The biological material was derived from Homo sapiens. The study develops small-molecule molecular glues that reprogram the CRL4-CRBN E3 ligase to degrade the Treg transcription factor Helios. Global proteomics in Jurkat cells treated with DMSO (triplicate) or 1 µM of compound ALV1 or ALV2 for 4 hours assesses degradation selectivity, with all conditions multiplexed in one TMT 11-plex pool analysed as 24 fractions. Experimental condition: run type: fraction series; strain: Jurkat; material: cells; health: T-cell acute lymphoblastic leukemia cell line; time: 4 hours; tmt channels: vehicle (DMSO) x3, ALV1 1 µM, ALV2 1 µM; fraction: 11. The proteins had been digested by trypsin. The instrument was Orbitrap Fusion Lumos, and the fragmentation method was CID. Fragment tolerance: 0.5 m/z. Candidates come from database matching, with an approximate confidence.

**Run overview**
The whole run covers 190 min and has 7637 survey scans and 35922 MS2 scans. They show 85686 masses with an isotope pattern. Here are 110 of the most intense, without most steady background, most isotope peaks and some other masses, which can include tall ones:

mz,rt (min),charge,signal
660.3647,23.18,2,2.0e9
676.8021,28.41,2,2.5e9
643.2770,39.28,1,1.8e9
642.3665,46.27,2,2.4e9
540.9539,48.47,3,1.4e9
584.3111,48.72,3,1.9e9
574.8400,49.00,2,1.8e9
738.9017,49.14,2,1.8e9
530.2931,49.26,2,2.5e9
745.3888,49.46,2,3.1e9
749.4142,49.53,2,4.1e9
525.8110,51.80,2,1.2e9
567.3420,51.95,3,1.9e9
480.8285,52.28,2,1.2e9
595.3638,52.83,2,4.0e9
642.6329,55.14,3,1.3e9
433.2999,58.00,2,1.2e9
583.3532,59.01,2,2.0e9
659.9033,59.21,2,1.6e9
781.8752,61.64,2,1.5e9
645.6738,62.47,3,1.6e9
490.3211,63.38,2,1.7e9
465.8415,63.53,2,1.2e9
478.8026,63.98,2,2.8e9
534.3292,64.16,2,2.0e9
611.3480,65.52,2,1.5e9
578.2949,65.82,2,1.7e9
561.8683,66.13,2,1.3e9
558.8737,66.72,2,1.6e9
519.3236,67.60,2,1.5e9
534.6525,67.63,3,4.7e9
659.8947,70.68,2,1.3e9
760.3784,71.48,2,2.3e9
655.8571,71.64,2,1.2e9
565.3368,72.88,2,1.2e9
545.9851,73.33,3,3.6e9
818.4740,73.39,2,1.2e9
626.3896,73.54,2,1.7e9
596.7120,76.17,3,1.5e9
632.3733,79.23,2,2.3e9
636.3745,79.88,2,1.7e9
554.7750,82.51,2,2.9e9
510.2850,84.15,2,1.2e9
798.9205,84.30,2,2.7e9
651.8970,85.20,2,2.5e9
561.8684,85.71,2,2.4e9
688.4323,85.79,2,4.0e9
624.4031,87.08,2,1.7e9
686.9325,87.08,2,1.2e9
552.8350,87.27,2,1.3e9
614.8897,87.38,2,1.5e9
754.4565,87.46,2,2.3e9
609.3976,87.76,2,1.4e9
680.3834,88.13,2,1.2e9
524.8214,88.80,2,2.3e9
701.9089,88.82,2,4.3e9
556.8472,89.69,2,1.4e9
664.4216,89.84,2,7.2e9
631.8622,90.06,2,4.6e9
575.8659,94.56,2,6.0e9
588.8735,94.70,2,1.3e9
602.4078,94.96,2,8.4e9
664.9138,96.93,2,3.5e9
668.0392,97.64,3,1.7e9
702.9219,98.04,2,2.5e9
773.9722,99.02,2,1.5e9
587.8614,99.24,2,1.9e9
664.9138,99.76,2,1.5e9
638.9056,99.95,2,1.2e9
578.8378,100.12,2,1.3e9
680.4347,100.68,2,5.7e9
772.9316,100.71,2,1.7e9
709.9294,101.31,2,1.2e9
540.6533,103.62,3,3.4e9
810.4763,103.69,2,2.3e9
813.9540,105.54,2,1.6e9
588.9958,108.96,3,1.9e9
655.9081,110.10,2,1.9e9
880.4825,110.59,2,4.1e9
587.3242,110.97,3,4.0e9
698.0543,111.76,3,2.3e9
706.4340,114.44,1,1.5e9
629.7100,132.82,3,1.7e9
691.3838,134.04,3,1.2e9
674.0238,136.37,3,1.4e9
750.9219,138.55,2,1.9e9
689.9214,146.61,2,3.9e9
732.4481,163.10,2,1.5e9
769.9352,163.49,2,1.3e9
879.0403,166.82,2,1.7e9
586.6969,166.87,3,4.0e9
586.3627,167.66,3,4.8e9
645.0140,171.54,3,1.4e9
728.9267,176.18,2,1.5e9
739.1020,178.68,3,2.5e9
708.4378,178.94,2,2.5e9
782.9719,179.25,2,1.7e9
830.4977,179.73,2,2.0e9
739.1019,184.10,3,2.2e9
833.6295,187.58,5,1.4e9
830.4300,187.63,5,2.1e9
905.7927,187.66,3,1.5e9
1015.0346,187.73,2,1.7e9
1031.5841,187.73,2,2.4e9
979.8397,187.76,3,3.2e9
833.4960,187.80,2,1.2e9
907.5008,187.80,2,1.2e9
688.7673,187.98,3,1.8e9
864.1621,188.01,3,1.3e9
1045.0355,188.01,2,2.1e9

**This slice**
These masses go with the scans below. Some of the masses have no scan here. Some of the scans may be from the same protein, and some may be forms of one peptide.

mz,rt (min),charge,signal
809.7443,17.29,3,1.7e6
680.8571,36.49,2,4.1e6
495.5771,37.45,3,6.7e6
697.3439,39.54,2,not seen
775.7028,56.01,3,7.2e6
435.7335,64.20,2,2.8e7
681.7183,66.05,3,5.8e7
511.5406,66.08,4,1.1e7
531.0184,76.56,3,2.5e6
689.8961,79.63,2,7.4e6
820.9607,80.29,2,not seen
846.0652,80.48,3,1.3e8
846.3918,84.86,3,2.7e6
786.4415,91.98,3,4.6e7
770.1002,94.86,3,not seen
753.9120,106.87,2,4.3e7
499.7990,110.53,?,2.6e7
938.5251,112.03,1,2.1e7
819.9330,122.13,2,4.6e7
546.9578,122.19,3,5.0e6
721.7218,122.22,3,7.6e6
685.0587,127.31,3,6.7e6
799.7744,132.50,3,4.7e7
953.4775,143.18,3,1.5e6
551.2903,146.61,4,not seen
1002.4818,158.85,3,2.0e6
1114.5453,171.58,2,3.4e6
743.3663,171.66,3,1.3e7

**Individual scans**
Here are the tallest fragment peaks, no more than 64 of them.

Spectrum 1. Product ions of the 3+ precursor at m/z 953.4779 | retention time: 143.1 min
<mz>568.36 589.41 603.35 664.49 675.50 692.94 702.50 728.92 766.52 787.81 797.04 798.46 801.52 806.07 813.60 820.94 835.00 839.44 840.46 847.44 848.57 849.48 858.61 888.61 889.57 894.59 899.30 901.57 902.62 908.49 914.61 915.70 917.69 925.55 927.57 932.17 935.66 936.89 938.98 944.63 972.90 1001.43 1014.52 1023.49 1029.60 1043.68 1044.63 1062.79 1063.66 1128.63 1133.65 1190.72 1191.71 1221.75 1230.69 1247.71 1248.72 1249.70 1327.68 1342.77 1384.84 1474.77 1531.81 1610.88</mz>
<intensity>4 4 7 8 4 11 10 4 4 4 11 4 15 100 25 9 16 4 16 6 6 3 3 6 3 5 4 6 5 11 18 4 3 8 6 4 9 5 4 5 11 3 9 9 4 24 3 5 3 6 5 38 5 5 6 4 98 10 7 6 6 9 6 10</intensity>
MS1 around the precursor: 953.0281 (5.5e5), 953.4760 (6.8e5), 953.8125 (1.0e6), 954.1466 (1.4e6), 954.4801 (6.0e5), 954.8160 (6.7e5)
Interpretation: (+229.16)-SGNTLVSSSADPEGHFETPIWIER
Confidence: 99%
Protein: Neutral alpha-glucosidase AB (GANAB, Q14697)
Peak annotations: b4 (589.41), y4 (603.35), y11^2+ (692.94), b5 (702.50), b13-H2O^2+ (728.92), b14^2+ (766.52), y13-H2O^2+ (797.04), b6 (801.52), y13^2+ (806.07), y6 (813.60), b15^2+ (835.00), b7 (888.61), b7 iso1 (889.57), b16^2+ (908.49), y7 (914.61), y7 iso1 (915.70), b17^2+ (972.90), b18-H2O^2+ (1014.52), b18^2+ (1023.49), y18^2+ (1029.60), y8 (1043.68), b9 (1062.79), b9 iso1 (1063.66), b20^2+ (1128.63), b10 (1133.65), y9 (1190.72), y9 iso1 (1191.71), b21^2+ (1221.75), b11-H2O (1230.69), b11 (1248.72), b11 iso1 (1249.70), b23^2+ (1342.77), y11 (1384.84), b13 (1474.77), b14 (1531.81), y13 (1610.88)

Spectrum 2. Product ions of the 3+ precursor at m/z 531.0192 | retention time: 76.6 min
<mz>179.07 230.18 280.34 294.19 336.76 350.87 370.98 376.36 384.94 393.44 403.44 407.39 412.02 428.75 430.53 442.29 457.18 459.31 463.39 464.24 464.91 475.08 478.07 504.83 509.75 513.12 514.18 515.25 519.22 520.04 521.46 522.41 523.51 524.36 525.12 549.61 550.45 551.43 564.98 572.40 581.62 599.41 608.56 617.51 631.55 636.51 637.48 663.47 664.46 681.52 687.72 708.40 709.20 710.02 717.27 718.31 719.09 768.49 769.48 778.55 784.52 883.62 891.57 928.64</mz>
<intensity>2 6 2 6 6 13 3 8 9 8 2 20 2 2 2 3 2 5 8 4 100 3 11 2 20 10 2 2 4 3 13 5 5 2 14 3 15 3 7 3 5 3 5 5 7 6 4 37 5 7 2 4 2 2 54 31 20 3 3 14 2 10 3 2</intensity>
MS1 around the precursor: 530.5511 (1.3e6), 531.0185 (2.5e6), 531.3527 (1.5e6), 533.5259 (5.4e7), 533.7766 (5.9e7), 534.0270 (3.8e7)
Interpretation: (+229.16)-K(+229.16)LIDLSSK(+229.16)
Confidence: 99%
Protein: CWF19-like protein 2 (CWF19L2, Q2TBE0)
Peak annotations: b2^2+ (350.87), y1 (376.36), b3^2+ (407.39), y2 (463.39), b4^2+ (464.91), b5^2+ (521.46), p-H2O^3+ (525.12), y3 (550.45), y3 iso1 (551.43), b6^2+ (564.98), b7^2+ (608.56), y4 (663.47), y4 iso1 (664.46), y5 (778.55), y6 (891.57), b4 (928.64)

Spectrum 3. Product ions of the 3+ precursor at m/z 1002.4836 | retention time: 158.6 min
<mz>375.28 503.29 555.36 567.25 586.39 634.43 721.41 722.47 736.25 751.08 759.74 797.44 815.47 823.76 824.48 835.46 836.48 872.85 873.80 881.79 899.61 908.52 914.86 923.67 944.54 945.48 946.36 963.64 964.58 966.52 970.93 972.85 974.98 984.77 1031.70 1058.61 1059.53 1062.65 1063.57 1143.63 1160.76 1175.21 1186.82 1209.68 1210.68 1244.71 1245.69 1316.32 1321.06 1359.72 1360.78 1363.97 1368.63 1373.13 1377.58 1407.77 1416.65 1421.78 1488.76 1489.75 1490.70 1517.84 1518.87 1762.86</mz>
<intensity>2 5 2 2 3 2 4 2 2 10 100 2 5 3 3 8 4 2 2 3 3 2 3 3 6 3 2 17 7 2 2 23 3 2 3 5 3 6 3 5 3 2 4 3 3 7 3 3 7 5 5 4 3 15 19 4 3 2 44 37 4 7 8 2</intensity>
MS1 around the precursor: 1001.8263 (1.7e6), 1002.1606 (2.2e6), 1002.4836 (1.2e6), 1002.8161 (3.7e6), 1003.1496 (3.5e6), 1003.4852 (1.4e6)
Interpretation: (+229.16)-NLETQEGGWDEPPNFVQNSMQLSR
Confidence: 99%
Protein: Ras GTPase-activating-like protein IQGAP1 (IQGAP1, P46940)
Peak annotations: y3 (375.28), y4 (503.29), b3 (586.39), y5 (634.43), y6 (721.41), y6 iso1 (722.47), y13^2+ (759.74), b5-H2O (797.44), b5 (815.47), y7 (835.46), y7 iso1 (836.48), b6 (944.54), y8 or b15-H2O^2+ (963.64), b15^2+ (972.85), y18^2+ (1031.70), b8 (1058.61), b8 iso1 (1059.53), y9 (1062.65), y9 iso1 (1063.57), b19^2+ (1186.82), y10 (1209.68), b9 (1244.71), b9 iso1 (1245.69), b21^2+ (1316.32), b10 (1359.72), b10 iso1 (1360.78), b22^2+ (1373.13), b11 (1488.76), b11 iso1 (1489.75), y13 (1517.84), y13 iso1 (1518.87)

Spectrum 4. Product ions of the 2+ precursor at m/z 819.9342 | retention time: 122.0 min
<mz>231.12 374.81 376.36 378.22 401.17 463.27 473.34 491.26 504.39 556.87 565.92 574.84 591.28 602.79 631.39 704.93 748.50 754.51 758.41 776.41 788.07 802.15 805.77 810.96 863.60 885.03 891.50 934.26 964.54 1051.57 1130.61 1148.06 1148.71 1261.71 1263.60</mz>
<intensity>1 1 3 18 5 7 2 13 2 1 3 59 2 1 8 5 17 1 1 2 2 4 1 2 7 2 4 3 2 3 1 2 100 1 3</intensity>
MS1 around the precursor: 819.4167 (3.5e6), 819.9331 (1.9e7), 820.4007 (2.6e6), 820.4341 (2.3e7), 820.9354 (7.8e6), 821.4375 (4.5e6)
Interpretation: TEFIPSTDPFQK(+229.16)
Confidence: 99%
Protein: Coiled-coil domain-containing protein 134 (CCDC134, Q9H6E4)
Peak annotations: b2 (231.12), y1 (376.36), b3 (378.22), a4 (463.27), b4 (491.26), y2 (504.39), y8-H2O^2+ (565.92), y8^2+ (574.84), y9^2+ (631.39), y10^2+ (704.93), y4 (748.50), b7-H2O (758.41), b7 (776.41), y5 (863.60), b8 (891.50), y6 (964.54), y7 (1051.57), y8-H2O (1130.61), y8 (1148.71), b11 (1263.60)

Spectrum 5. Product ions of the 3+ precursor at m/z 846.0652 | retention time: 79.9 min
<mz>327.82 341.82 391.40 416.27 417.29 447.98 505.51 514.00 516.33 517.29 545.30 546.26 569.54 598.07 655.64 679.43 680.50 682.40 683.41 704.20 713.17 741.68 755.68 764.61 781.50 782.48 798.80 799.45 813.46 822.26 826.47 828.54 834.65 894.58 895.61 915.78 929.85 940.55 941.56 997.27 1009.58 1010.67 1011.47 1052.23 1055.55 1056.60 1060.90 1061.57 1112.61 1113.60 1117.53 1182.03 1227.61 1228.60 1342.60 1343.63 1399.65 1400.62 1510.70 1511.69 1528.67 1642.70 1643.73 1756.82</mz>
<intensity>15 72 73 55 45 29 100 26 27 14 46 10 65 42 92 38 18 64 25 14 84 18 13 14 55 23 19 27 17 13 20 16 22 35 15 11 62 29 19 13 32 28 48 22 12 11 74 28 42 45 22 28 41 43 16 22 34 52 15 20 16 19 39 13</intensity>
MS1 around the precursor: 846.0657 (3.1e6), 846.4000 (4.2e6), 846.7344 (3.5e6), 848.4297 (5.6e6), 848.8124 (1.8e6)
Interpretation: (+229.16)-ADEHVIDQGDDGDNFYVIER
Confidence: 99%
Protein: cAMP-dependent protein kinase type II-alpha regulatory subunit (PRKAR2A, P13861)
Peak annotations: b4^2+ (341.82), b5^2+ (391.40), b2 (416.27), y3 (417.29), b6^2+ (447.98), b7^2+ (505.51), y4 (516.33), b3 (545.30), b3 iso1 (546.26), b8^2+ (569.54), b9^2+ (598.07), b10^2+ (655.64), y5 (679.43), y5 iso1 (680.50), b4 (682.40), b4 iso1 (683.41), b11^2+ (713.17), b12^2+ (741.68), y13^2+ (764.61), b5 (781.50), b5 iso1 (782.48), b13^2+ (798.80), y14^2+ (822.26), y6 (826.47), b6 (894.58), b6 iso1 (895.61), b15^2+ (929.85), y7 (940.55), y7 iso1 (941.56), b7 (1009.58), y18-H2O^2+ or b17-NH3^2+ (1052.23), y8 (1055.55), y18^2+ or b17^2+ (1060.90), y9 (1112.61), b19^2+ (1182.03), y10 (1227.61), y11 (1342.60), y12 (1399.65), y13-NH3 (1510.70), y14 (1642.70)

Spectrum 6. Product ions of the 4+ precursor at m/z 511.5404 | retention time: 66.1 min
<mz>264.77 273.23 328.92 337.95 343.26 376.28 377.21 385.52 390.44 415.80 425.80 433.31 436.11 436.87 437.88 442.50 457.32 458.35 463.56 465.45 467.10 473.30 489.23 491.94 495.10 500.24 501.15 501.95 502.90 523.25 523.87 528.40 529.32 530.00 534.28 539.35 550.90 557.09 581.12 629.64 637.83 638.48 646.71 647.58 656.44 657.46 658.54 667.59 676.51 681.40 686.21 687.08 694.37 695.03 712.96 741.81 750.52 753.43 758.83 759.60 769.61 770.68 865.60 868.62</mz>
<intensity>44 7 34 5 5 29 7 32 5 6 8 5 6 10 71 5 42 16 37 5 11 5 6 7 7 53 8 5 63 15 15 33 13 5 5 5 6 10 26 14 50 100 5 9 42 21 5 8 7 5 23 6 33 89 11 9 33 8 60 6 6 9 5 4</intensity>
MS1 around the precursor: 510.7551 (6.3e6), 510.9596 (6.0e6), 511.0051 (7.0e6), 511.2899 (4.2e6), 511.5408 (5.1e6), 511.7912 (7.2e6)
Interpretation: (+229.16)-NLAQLNDIHQQYK(+229.16)
Confidence: 99%
Protein: Coiled-coil domain-containing protein 134 (CCDC134, Q9H6E4)
Peak annotations: y1 (376.28), y1 iso1 (377.21), b2 (457.32), b2 iso1 (458.35), y9^3+ (463.56), y5^2+ (467.10), a3 or b7^2+ (500.24), y6^2+ (523.25), b3 (528.40), b3 iso1 (529.32), y2 (539.35), y7^2+ (581.12), y8^2+ (637.83), b4 (656.44), b4 iso1 (657.46), y3 (667.59), y9^2+ (694.37), y10^2+ (758.83), b5 (769.61)

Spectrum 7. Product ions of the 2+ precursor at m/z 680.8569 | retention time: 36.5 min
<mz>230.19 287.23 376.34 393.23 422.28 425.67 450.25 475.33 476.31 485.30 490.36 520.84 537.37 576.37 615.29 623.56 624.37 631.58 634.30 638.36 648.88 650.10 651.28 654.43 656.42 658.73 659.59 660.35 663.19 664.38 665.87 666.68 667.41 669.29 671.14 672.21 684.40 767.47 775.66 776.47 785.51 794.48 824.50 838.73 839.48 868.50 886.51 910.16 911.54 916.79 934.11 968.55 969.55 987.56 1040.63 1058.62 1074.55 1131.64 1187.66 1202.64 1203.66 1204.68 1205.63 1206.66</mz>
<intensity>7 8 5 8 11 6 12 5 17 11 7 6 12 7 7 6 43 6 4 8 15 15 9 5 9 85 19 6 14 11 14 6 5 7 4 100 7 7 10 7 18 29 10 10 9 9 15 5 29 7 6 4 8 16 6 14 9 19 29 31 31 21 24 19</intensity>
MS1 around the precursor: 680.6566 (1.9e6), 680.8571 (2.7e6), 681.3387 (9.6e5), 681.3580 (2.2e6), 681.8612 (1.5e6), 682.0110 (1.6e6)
Interpretation: unidentified

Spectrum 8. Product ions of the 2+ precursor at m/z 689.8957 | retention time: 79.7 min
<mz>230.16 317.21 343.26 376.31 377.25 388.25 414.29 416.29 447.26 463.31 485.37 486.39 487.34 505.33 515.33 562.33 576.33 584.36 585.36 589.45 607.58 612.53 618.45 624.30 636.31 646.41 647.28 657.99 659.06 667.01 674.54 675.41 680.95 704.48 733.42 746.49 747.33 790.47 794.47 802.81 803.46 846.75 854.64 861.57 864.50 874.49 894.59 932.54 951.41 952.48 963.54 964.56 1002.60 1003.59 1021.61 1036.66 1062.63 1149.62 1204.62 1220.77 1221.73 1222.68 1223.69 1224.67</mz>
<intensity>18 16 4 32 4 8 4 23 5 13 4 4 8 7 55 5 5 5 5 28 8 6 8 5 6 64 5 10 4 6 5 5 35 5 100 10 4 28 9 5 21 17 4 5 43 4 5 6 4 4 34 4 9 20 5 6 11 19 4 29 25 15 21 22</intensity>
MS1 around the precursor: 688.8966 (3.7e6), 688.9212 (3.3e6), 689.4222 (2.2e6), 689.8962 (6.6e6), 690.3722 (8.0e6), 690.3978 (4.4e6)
Interpretation: (+229.16)-SVVMPMEK(+229.16)
Confidence: 99%
Protein: Rab GTPase-binding effector protein 1 (RABEP1, Q15276)
Peak annotations: b1 (317.21), y1 (376.31), y1 iso1 (377.25), a2 (388.25), b2 (416.29), a3 or y2-H2O (487.34), y2 (505.33), b3 (515.33), a4 or y3-H2O (618.45), y3 (636.31), b4 (646.41), b4 iso1 (647.28), p-H2O^2+ (680.95), y4 (733.42), y5 (864.50), b6 (874.49), y6 (963.54), y6 iso1 (964.56), b7 (1003.59), y7 (1062.63)

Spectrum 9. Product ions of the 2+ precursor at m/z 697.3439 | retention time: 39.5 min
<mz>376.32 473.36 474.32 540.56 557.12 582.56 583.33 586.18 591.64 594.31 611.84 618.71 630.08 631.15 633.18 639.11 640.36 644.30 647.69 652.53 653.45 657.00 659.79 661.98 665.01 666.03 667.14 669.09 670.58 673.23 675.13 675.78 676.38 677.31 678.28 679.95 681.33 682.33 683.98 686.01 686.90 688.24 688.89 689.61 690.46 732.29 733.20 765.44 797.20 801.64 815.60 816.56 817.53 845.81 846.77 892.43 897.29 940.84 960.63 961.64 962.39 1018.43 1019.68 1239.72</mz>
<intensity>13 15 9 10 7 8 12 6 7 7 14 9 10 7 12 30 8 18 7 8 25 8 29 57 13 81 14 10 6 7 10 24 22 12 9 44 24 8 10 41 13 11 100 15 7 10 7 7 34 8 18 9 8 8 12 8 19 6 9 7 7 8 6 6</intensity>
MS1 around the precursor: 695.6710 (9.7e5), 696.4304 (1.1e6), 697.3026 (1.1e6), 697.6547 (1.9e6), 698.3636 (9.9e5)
Interpretation: unknown

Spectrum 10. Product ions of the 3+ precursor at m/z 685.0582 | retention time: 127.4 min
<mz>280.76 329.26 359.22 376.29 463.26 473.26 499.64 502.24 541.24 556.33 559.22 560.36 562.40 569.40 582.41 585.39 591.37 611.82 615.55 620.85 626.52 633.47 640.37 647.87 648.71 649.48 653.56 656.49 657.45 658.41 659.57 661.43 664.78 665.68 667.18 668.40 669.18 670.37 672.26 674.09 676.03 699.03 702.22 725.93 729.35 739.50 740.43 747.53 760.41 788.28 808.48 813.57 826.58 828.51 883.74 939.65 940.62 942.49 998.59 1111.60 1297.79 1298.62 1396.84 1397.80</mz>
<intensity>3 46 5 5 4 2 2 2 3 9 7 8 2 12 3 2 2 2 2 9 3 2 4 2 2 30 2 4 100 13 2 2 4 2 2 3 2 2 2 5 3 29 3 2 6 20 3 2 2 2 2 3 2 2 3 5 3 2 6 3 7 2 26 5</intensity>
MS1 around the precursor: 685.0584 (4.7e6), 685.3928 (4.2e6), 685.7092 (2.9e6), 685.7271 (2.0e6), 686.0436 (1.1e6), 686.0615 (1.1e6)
Interpretation: (+229.16)-EPIGLSGDLEGVPPSK(+229.16)
Confidence: 99%
Protein: Isoform 2 of B-cell CLL/lymphoma 7 protein family member A (BCL7A, Q4VC05-2)
Peak annotations: y3^2+ (280.76), y4^2+ (329.26), b1 (359.22), y1 (376.29), y2 (463.26), b9^2+ (556.33), y3 (560.36), b3 (569.40), b10^2+ (620.85), b4 (626.52), y4 (657.45), y4 iso1 (658.41), b12^2+ (699.03), b5 (739.50), b5 iso1 (740.43), b13^2+ (747.53), y6 (813.57), b6 (826.58), b8 (998.59), b9 (1111.60), b11 (1297.79), b11 iso1 (1298.62), b12 (1396.84), b12 iso1 (1397.80)

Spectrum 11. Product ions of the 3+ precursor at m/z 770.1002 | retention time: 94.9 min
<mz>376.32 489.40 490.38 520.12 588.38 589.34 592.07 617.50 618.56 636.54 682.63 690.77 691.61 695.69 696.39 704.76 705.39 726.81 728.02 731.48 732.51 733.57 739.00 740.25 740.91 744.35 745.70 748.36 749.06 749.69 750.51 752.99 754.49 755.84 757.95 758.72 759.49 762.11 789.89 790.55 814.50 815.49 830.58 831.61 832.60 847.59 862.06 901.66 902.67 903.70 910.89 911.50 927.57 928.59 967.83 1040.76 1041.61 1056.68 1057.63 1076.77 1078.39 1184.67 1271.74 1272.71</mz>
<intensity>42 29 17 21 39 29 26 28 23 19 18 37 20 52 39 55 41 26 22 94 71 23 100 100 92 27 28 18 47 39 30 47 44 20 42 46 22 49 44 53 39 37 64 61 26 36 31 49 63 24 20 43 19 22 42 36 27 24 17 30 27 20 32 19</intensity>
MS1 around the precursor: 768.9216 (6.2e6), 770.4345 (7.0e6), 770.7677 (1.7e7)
Interpretation: (+229.16)-TAWPELQQSHAVNQLK(+229.16)
Confidence: 99%
Protein: Serologically defined colon cancer antigen 8 (SDCCAG8, Q86SQ7)
Peak annotations: y1 (376.32), y2 (489.40), y7^2+ (520.12), b3 (588.38), y3 (617.50), y10-H2O^2+ (682.63), b10^2+ (704.76), y4 (731.48), b11^2+ (740.25), y11^2+ (748.36), b12^2+ (789.89), b5 (814.50), y5 (830.58), y6 (901.66), b14^2+ (910.89), b6 (927.57)

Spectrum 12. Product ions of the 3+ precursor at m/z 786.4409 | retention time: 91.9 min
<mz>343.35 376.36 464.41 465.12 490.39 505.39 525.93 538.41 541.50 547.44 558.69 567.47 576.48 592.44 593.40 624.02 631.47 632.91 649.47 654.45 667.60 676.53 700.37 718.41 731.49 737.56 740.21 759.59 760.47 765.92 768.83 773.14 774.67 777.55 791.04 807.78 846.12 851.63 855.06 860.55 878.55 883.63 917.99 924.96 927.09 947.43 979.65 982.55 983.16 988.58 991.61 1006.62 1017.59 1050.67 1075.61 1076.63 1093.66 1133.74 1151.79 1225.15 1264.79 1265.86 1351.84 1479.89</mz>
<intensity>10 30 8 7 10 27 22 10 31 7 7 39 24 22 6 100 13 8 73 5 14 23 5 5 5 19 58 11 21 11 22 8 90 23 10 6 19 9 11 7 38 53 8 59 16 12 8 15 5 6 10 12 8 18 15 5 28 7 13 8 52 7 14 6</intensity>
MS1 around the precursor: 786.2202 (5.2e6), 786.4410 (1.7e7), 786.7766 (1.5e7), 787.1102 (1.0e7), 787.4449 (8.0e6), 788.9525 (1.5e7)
Interpretation: (+229.16)-LPTPVNQATLSQTQGSEK(+229.16)
Confidence: 99%
Protein: Transcriptional regulator Kaiso (ZBTB33, Q86T24)
Peak annotations: b1 (343.35), y1 (376.36), b7^2+ (490.39), y2 (505.39), b8^2+ (525.93), b3 (541.50), y8^2+ (547.44), b9-H2O^2+ (567.47), b9^2+ (576.48), y3 (592.44), y3 iso1 (593.40), b10-H2O^2+ (624.02), y4-H2O (631.47), b10^2+ (632.91), y4 (649.47), y10^2+ (654.45), b11-H2O^2+ (667.60), b11^2+ (676.53), b12-H2O^2+ (731.49), b5 (737.56), b12^2+ (740.21), y5-H2O (759.59), y5-NH3 (760.47), y5 (777.55), b13^2+ (791.04), b14-H2O^2+ (846.12), b6 (851.63), b14^2+ (855.06), y6 (878.55), b15^2+ (883.63), b16-H2O^2+ (917.99), b16^2+ (927.09), b7 (979.65), b17-H2O^2+ (982.55), y7-H2O (988.58), b17^2+ (991.61), y7 (1006.62), b8 (1050.67), y8-H2O (1075.61), y8 (1093.66), b9-H2O (1133.74), b9 (1151.79), b10 (1264.79), b10 iso1 (1265.86), b11 (1351.84), b12 (1479.89)

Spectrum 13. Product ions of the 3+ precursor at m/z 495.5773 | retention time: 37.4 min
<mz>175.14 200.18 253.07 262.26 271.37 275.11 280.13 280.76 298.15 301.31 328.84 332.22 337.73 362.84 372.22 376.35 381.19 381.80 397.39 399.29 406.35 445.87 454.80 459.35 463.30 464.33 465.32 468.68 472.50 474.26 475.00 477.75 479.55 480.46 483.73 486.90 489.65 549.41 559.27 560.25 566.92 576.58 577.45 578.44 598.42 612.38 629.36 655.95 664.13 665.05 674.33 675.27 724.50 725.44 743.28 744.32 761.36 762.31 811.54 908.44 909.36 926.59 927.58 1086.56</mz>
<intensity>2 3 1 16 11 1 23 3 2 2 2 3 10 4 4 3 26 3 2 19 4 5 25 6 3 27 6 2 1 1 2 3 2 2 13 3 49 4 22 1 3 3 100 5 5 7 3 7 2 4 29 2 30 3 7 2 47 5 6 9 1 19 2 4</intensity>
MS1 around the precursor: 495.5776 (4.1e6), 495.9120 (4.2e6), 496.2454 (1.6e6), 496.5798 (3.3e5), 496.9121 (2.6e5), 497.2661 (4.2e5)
Interpretation: (+229.16)-AYIFSDC(+57.02)HSR
Confidence: 99%
Protein: Protein-lysine N-methyltransferase EEF2KMT (EEF2KMT, Q96G04)
Peak annotations: y1 (175.14), y3^2+ (200.18), y2 (262.26), y4^2+ (280.13), b1 (301.31), y5^2+ (337.73), y6-H2O^2+ (372.22), y6^2+ (381.19), b5-H2O^2+ (397.39), y3 (399.29), b5^2+ (406.35), y7-H2O^2+ (445.87), y7^2+ or b6-H2O^2+ (454.80), b2 (464.33), b2 iso1 (465.32), p-H2O^3+ (489.65), a3 (549.41), y4 (559.27), y4 iso1 (560.25), b3 (577.45), b3 iso1 (578.44), b8^2+ (612.38), b9^2+ (655.95), y5 (674.33), y5 iso1 (675.27), b4 (724.50), b4 iso1 (725.44), y6 (761.36), y6 iso1 (762.31), b5 (811.54), y7 (908.44), y7 iso1 (909.36), b6 (926.59), b6 iso1 (927.58), b7 (1086.56)

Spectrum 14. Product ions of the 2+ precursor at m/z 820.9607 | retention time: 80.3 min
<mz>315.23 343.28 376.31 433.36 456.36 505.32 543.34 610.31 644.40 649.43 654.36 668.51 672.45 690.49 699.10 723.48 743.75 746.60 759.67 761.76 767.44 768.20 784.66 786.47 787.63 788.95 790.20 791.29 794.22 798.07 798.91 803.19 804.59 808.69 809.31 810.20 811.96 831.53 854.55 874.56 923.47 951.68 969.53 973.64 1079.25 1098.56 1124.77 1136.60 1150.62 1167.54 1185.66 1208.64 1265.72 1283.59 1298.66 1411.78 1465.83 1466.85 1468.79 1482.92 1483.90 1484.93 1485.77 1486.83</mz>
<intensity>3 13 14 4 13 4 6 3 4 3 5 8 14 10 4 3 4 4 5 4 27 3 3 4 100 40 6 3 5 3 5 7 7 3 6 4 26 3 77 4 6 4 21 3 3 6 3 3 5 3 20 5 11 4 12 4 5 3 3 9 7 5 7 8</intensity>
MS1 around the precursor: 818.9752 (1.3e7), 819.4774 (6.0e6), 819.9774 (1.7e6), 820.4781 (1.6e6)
Interpretation: (+229.16)-LISEN(+0.98)SVYEK(+229.16)
Confidence: 99%
Protein: Chromatin assembly factor 1 subunit A (CHAF1A, Q13111)
Peak annotations: a1 (315.23), b1 (343.28), y1 (376.31), b2 (456.36), y2 (505.32), b3 (543.34), a4 (644.40), b4-H2O (654.36), y3 (668.51), b4 (672.45), y4 (767.44), b5 (787.63), p-H2O^2+ (811.96), y5 (854.55), b6 (874.56), y6 (969.53), b7 (973.64), y7 (1098.56), b8 (1136.60), y8-H2O (1167.54), y8 (1185.66), b9 (1265.72), y9 (1298.66)

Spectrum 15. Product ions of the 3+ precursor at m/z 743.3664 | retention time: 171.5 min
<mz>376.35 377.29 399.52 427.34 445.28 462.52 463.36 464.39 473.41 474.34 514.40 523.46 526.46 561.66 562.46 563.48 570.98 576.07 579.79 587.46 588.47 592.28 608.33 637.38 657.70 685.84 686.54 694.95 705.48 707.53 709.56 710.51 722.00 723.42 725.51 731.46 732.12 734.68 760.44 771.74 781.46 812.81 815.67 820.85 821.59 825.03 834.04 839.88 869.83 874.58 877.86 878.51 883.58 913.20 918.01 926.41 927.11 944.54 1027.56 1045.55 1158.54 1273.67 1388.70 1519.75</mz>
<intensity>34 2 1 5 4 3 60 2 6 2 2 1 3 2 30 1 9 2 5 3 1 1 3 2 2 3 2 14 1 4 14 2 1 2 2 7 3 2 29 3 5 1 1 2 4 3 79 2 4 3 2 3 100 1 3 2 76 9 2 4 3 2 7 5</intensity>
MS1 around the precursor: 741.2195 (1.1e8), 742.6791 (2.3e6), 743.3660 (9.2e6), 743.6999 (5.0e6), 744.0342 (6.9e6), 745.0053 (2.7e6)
Interpretation: (+229.16)-TDGDYYTLDDMFVSK(+229.16)
Confidence: 99%
Protein: CWF19-like protein 2 (CWF19L2, Q2TBE0)
Peak annotations: y1 (376.35), y1 iso1 (377.29), y2 (463.36), y2 iso1 (464.39), y3 (562.46), y3 iso1 (563.48), b8-H2O^2+ (570.98), b8^2+ (579.79), b10-H2O^2+ (685.84), b10^2+ (694.95), y4 (709.56), y4 iso1 (710.51), b11^2+ (760.44), b5 (781.46), b12-H2O^2+ (825.03), b12^2+ (834.04), b13-H2O^2+ (874.58), b13^2+ (883.58), b14-H2O^2+ (918.01), b14^2+ (927.11), b6 (944.54), b7 (1045.55), b8 (1158.54), b9 (1273.67), b10 (1388.70), b11 (1519.75)

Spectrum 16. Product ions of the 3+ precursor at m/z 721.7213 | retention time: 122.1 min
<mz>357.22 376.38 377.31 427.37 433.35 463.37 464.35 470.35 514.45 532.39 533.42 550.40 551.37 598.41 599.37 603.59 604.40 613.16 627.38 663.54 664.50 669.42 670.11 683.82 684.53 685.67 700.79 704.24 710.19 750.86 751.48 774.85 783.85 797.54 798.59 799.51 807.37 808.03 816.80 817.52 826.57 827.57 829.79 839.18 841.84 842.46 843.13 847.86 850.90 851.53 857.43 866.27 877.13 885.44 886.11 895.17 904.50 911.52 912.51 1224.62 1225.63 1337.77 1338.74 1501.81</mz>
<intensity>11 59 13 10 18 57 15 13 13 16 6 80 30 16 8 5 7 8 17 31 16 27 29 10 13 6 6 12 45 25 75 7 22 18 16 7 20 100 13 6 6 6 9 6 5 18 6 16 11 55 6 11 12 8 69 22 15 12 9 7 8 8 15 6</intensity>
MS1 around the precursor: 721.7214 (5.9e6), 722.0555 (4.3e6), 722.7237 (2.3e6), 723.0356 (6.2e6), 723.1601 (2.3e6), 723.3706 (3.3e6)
Interpretation: NELLQAQNPSELYLSSK(+229.16)
Confidence: 99%
Protein: BAG family molecular chaperone regulator 5 (BAG5, Q9UL15)
Peak annotations: b3 (357.22), y1 (376.38), y1 iso1 (377.31), y2 (463.37), y2 iso1 (464.35), b4 (470.35), y3-H2O (532.39), y3 (550.40), y3 iso1 (551.37), b5 (598.41), b5 iso1 (599.37), b11^2+ (613.16), y4 (663.54), y4 iso1 (664.50), b6 or b12^2+ (669.42), y10^2+ (683.82), b13^2+ (750.86), y12^2+ (783.85), b7 (797.54), b14^2+ (807.37), y5 (826.57), y13^2+ (847.86), b15^2+ (850.90), b16-H2O^2+ (885.44), b8 (911.52), b11 (1224.62), b12 (1337.77)

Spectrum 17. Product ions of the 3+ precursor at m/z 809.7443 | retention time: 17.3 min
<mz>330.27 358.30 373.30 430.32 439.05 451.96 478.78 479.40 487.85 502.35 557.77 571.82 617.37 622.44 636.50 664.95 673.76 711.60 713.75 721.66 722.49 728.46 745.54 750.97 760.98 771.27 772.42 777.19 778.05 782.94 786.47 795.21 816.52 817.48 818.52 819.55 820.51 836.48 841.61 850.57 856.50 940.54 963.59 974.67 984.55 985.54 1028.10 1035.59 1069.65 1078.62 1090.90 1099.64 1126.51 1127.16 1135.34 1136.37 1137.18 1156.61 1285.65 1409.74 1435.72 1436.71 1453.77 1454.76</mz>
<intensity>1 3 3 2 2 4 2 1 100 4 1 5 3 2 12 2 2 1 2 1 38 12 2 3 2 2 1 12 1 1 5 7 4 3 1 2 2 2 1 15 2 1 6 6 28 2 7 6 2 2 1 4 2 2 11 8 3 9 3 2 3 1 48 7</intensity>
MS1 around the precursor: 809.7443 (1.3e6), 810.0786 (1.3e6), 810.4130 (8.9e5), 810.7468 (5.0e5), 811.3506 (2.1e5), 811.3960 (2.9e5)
Interpretation: (+229.16)-QGSK(+229.16)DPAEGDGAQPEETPR
Confidence: 99%
Protein: Neutral alpha-glucosidase AB (GANAB, Q14697)
Peak annotations: b1 (358.30), y3 (373.30), b5^2+ (487.85), b7^2+ (571.82), b8^2+ (636.50), b9^2+ (664.95), b10^2+ (722.49), y6 (728.46), b11^2+ (750.97), b12^2+ (786.47), b13^2+ (850.57), y7 (856.50), b5 (974.67), y9 (984.55), y9 iso1 (985.54), b16^2+ (1028.10), y18^2+ (1035.59), b17^2+ (1078.62), y10 (1099.64), y11 (1156.61), y12 (1285.65), y14-H2O (1435.72), y14-H2O iso1 (1436.71), y14 (1453.77), y14 iso1 (1454.76)

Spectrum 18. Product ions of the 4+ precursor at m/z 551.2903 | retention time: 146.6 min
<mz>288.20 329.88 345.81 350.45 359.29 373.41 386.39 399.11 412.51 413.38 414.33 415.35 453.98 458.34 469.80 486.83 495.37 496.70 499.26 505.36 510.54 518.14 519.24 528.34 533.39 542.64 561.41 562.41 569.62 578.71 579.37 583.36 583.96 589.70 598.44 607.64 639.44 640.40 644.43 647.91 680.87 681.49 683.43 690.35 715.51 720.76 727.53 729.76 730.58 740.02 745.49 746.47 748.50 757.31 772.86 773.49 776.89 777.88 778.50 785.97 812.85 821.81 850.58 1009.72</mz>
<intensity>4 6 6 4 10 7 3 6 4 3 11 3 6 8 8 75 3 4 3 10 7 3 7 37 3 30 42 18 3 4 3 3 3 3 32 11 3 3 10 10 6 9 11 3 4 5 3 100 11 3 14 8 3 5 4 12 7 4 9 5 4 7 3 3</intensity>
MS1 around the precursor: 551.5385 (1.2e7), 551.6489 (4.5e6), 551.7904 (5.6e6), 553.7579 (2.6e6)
Interpretation: (+229.16)-LAFPSPFGHLSEGFSHSR
Confidence: 99%
Protein: Sequestosome-1 (SQSTM1, Q13501)
Peak annotations: y3 (399.11), b2 (414.33), b2 iso1 (415.35), y13^3+ (486.83), a3 (533.39), b3 (561.41), b3 iso1 (562.41), y11-H2O^2+ (598.44), y11^2+ (607.64), b16^3+ (647.91), y12^2+ (680.87), b11-H2O^2+ (683.43), y6 (690.35), y13^2+ (729.76), b5 (745.49), b5 iso1 (746.47), y14^2+ (772.86)

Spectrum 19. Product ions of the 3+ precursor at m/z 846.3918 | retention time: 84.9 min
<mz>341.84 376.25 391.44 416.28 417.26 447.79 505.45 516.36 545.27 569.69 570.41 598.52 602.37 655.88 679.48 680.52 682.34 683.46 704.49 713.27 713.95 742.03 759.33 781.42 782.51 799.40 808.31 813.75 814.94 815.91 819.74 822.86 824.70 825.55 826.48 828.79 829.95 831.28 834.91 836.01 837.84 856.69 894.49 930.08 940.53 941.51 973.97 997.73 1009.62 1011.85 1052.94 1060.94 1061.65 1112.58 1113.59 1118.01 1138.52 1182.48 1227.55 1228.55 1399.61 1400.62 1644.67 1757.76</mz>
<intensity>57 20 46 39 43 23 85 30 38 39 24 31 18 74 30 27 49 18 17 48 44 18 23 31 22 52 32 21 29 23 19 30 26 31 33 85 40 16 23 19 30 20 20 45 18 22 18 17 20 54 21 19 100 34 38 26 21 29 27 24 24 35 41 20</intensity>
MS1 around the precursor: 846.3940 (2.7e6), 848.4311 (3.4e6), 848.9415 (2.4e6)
Relative to scan 5, this peptide measures about 0.98 Da heavier. Recurring here: that scan's y3, y4, y5, y6, y7, y9, y10 and y12.
Interpretation: (+229.16)-ADEHVIDQ(+0.98)GDDGDNFYVIER
Confidence: 98%
Protein: cAMP-dependent protein kinase type II-alpha regulatory subunit (PRKAR2A, P13861)
Peak annotations: b4^2+ (341.84), b5^2+ (391.44), b2 (416.28), y3 (417.26), b6^2+ (447.79), b7^2+ (505.45), y4 (516.36), b3 (545.27), b8^2+ (569.69), b9^2+ (598.52), b10^2+ (655.88), y5 (679.48), b4 (682.34), b4 iso1 (683.46), b11-H2O^2+ (704.49), b11^2+ (713.27), b12^2+ (742.03), b5 (781.42), b13^2+ (799.40), y6 (826.48), b14^2+ (856.69), b6 (894.49), b15^2+ (930.08), y7 (940.53), b7 (1009.62), b16^2+ (1011.85), b17^2+ (1060.94), y18^2+ (1061.65), y9 (1112.58), b8 (1138.52), b19^2+ (1182.48), y10 (1227.55), y10 iso1 (1228.55), y12 (1399.61)

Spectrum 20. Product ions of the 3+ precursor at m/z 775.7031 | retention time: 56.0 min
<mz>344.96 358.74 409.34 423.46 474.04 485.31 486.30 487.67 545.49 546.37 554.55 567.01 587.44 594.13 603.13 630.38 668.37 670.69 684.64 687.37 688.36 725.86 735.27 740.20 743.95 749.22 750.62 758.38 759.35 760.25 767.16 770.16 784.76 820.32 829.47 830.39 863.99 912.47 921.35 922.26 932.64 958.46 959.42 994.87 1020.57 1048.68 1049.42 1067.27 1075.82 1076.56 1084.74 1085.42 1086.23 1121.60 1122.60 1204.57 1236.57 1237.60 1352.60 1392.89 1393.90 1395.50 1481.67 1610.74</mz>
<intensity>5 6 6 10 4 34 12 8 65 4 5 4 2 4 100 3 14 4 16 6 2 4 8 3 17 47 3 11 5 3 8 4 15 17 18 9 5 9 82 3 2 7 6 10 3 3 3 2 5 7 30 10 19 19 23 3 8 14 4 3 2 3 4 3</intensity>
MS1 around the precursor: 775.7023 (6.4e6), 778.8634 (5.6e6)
Interpretation: (+229.16)-K(+229.16)EEEDDYEAASDFYR
Confidence: 99%
Protein: Ribosomal protein S6 kinase delta-1 (RPS6KC1, Q96S38)
Peak annotations: b2^2+ (358.74), b3^2+ (423.46), y3 (485.31), y3 iso1 (486.30), b5^2+ (545.49), b1 (587.44), b6^2+ (603.13), b7^2+ (684.64), y5 (687.37), y5 iso1 (688.36), b8^2+ (749.22), y6 (758.38), y6 iso1 (759.35), b9^2+ (784.76), b10^2+ (820.32), y7 (829.47), y7 iso1 (830.39), b12^2+ (921.35), y8 (958.46), b13^2+ (994.87), y9 (1121.60), b6 (1204.57), y10 (1236.57)

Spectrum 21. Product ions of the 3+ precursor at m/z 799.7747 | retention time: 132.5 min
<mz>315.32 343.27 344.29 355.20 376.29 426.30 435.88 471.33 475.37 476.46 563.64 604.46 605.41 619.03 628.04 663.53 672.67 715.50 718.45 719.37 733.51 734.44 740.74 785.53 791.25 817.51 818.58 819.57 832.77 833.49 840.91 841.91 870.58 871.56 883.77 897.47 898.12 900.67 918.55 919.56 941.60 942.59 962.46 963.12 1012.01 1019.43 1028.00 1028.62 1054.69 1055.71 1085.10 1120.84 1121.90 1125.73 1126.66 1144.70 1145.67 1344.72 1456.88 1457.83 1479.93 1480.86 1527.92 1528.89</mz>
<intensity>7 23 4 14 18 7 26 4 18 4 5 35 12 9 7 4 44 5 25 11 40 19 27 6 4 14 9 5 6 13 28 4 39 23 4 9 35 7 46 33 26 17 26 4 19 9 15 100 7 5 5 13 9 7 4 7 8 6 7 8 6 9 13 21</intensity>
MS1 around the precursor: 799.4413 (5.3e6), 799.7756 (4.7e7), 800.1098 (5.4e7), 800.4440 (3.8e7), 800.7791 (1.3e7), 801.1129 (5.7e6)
Interpretation: (+229.16)-LPYDVTPEQALAHEEVK(+229.16)
Confidence: 99%
Protein: Ras GTPase-activating-like protein IQGAP1 (IQGAP1, P46940)
Peak annotations: a1 (315.32), b1 (343.27), y1 (376.29), y5^2+ (435.88), y6^2+ (471.33), y2 (475.37), y2 iso1 (476.46), y3 (604.46), y3 iso1 (605.41), b10-H2O^2+ (663.53), b10^2+ (672.67), y4-H2O (715.50), b4 (718.45), b4 iso1 (719.37), y4 (733.51), y4 iso1 (734.44), y11^2+ (740.74), y12^2+ (791.25), b5 (817.51), b5 iso1 (818.58), y13^2+ (840.91), y5 (870.58), y5 iso1 (871.56), b14^2+ (897.47), y14^2+ (898.12), b6-H2O (900.67), b6 (918.55), b6 iso1 (919.56), y6 (941.60), y6 iso1 (942.59), b15^2+ (962.46), b16^2+ (1012.01), y16^2+ (1028.00), y7 (1054.69), y7 iso1 (1055.71), y8 (1125.73), b8 (1144.70), b11 (1456.88), b11 iso1 (1457.83), y11 (1479.93), b12 (1527.92)

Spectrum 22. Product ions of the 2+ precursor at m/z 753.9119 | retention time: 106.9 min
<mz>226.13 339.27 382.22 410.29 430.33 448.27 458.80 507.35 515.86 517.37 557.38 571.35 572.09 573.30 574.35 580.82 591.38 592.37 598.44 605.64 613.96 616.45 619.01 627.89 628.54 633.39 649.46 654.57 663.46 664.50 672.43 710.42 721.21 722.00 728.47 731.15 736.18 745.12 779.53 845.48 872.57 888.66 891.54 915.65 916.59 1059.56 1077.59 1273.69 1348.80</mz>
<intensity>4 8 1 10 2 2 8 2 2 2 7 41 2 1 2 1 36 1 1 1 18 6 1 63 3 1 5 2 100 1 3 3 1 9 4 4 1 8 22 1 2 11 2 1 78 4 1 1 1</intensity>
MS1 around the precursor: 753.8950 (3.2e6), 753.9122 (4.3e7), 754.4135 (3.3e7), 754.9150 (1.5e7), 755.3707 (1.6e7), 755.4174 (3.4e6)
Interpretation: (+229.16)-SLSVYHPQLAY
Confidence: 99%
Protein: Serine/threonine-protein phosphatase 2A 56 kDa regulatory subunit delta isoform (PPP2R5D, Q14738) (or a close relative)
Peak annotations: b2 (430.33), b6^2+ (458.80), b3 (517.37), b8^2+ (571.35), y5-NH3 (574.35), y5 (591.38), y5 iso1 (592.37), b4-H2O (598.44), b4 (616.45), b9^2+ (627.89), b10^2+ (663.46), y6-H2O (710.42), y6 (728.47), p-H2O^2+ (745.12), b5 (779.53), a6 (888.66), b6 (916.59), y9-H2O (1059.56)

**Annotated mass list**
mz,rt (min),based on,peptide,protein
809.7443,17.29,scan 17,(+229.16)-QGSK(+229.16)DPAEGDGAQPEETPR,GANAB
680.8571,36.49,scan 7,unassigned,-
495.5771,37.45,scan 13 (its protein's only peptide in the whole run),(+229.16)-AYIFSDC(+57.02)HSR,EEF2KMT (rests on one peptide)
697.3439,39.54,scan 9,unassigned,-
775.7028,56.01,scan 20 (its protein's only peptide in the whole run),(+229.16)-K(+229.16)EEEDDYEAASDFYR,RPS6KC1 (rests on one peptide)
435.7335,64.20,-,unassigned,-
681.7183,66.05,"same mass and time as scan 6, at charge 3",(+229.16)-NLAQLNDIHQQYK(+229.16),CCDC134
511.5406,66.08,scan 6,(+229.16)-NLAQLNDIHQQYK(+229.16),CCDC134
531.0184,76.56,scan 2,(+229.16)-K(+229.16)LIDLSSK(+229.16),CWF19L2
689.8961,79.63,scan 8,(+229.16)-SVVMPMEK(+229.16),RABEP1
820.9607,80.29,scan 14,(+229.16)-LISEN(+0.98)SVYEK(+229.16),CHAF1A
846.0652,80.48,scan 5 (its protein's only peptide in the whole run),(+229.16)-ADEHVIDQGDDGDNFYVIER,PRKAR2A (rests on one peptide)
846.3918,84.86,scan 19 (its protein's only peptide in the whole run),(+229.16)-ADEHVIDQ(+0.98)GDDGDNFYVIER,PRKAR2A (rests on one peptide)
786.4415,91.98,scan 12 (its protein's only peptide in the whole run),(+229.16)-LPTPVNQATLSQTQGSEK(+229.16),ZBTB33 (rests on one peptide)
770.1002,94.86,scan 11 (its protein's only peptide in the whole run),(+229.16)-TAWPELQQSHAVNQLK(+229.16),SDCCAG8 (rests on one peptide)
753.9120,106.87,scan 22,(+229.16)-SLSVYHPQLAY,PPP2R5D (or a close relative)
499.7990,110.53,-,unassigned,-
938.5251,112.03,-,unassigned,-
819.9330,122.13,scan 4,TEFIPSTDPFQK(+229.16),CCDC134
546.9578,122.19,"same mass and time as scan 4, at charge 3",TEFIPSTDPFQK(+229.16),CCDC134
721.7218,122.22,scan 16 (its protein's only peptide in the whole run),NELLQAQNPSELYLSSK(+229.16),BAG5 (rests on one peptide)
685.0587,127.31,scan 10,(+229.16)-EPIGLSGDLEGVPPSK(+229.16),BCL7A
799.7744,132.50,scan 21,(+229.16)-LPYDVTPEQALAHEEVK(+229.16),IQGAP1
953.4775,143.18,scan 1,(+229.16)-SGNTLVSSSADPEGHFETPIWIER,GANAB
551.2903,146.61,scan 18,(+229.16)-LAFPSPFGHLSEGFSHSR,SQSTM1
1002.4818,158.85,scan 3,(+229.16)-NLETQEGGWDEPPNFVQNSMQLSR,IQGAP1
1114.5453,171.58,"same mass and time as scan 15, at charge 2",(+229.16)-TDGDYYTLDDMFVSK(+229.16),CWF19L2
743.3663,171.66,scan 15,(+229.16)-TDGDYYTLDDMFVSK(+229.16),CWF19L2

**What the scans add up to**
- Scans 1 and 17: 2 peptides of Neutral alpha-glucosidase AB (GANAB, Q14697). These scans cover residues 188-206 and 868-891 of its 944 residues.
- Scans 2 and 15: 2 peptides of CWF19-like protein 2 (CWF19L2, Q2TBE0). These scans cover residues 629-643 and 801-808 of its 894 residues.
- Scans 3 and 21: 2 peptides of Ras GTPase-activating-like protein IQGAP1 (IQGAP1, P46940). These scans cover residues 699-722 and 1112-1128 of its 1657 residues.
- Scans 4 and 6: 2 peptides of Coiled-coil domain-containing protein 134 (CCDC134, Q9H6E4). These scans cover residues 52-64 and 187-198 of its 229 residues.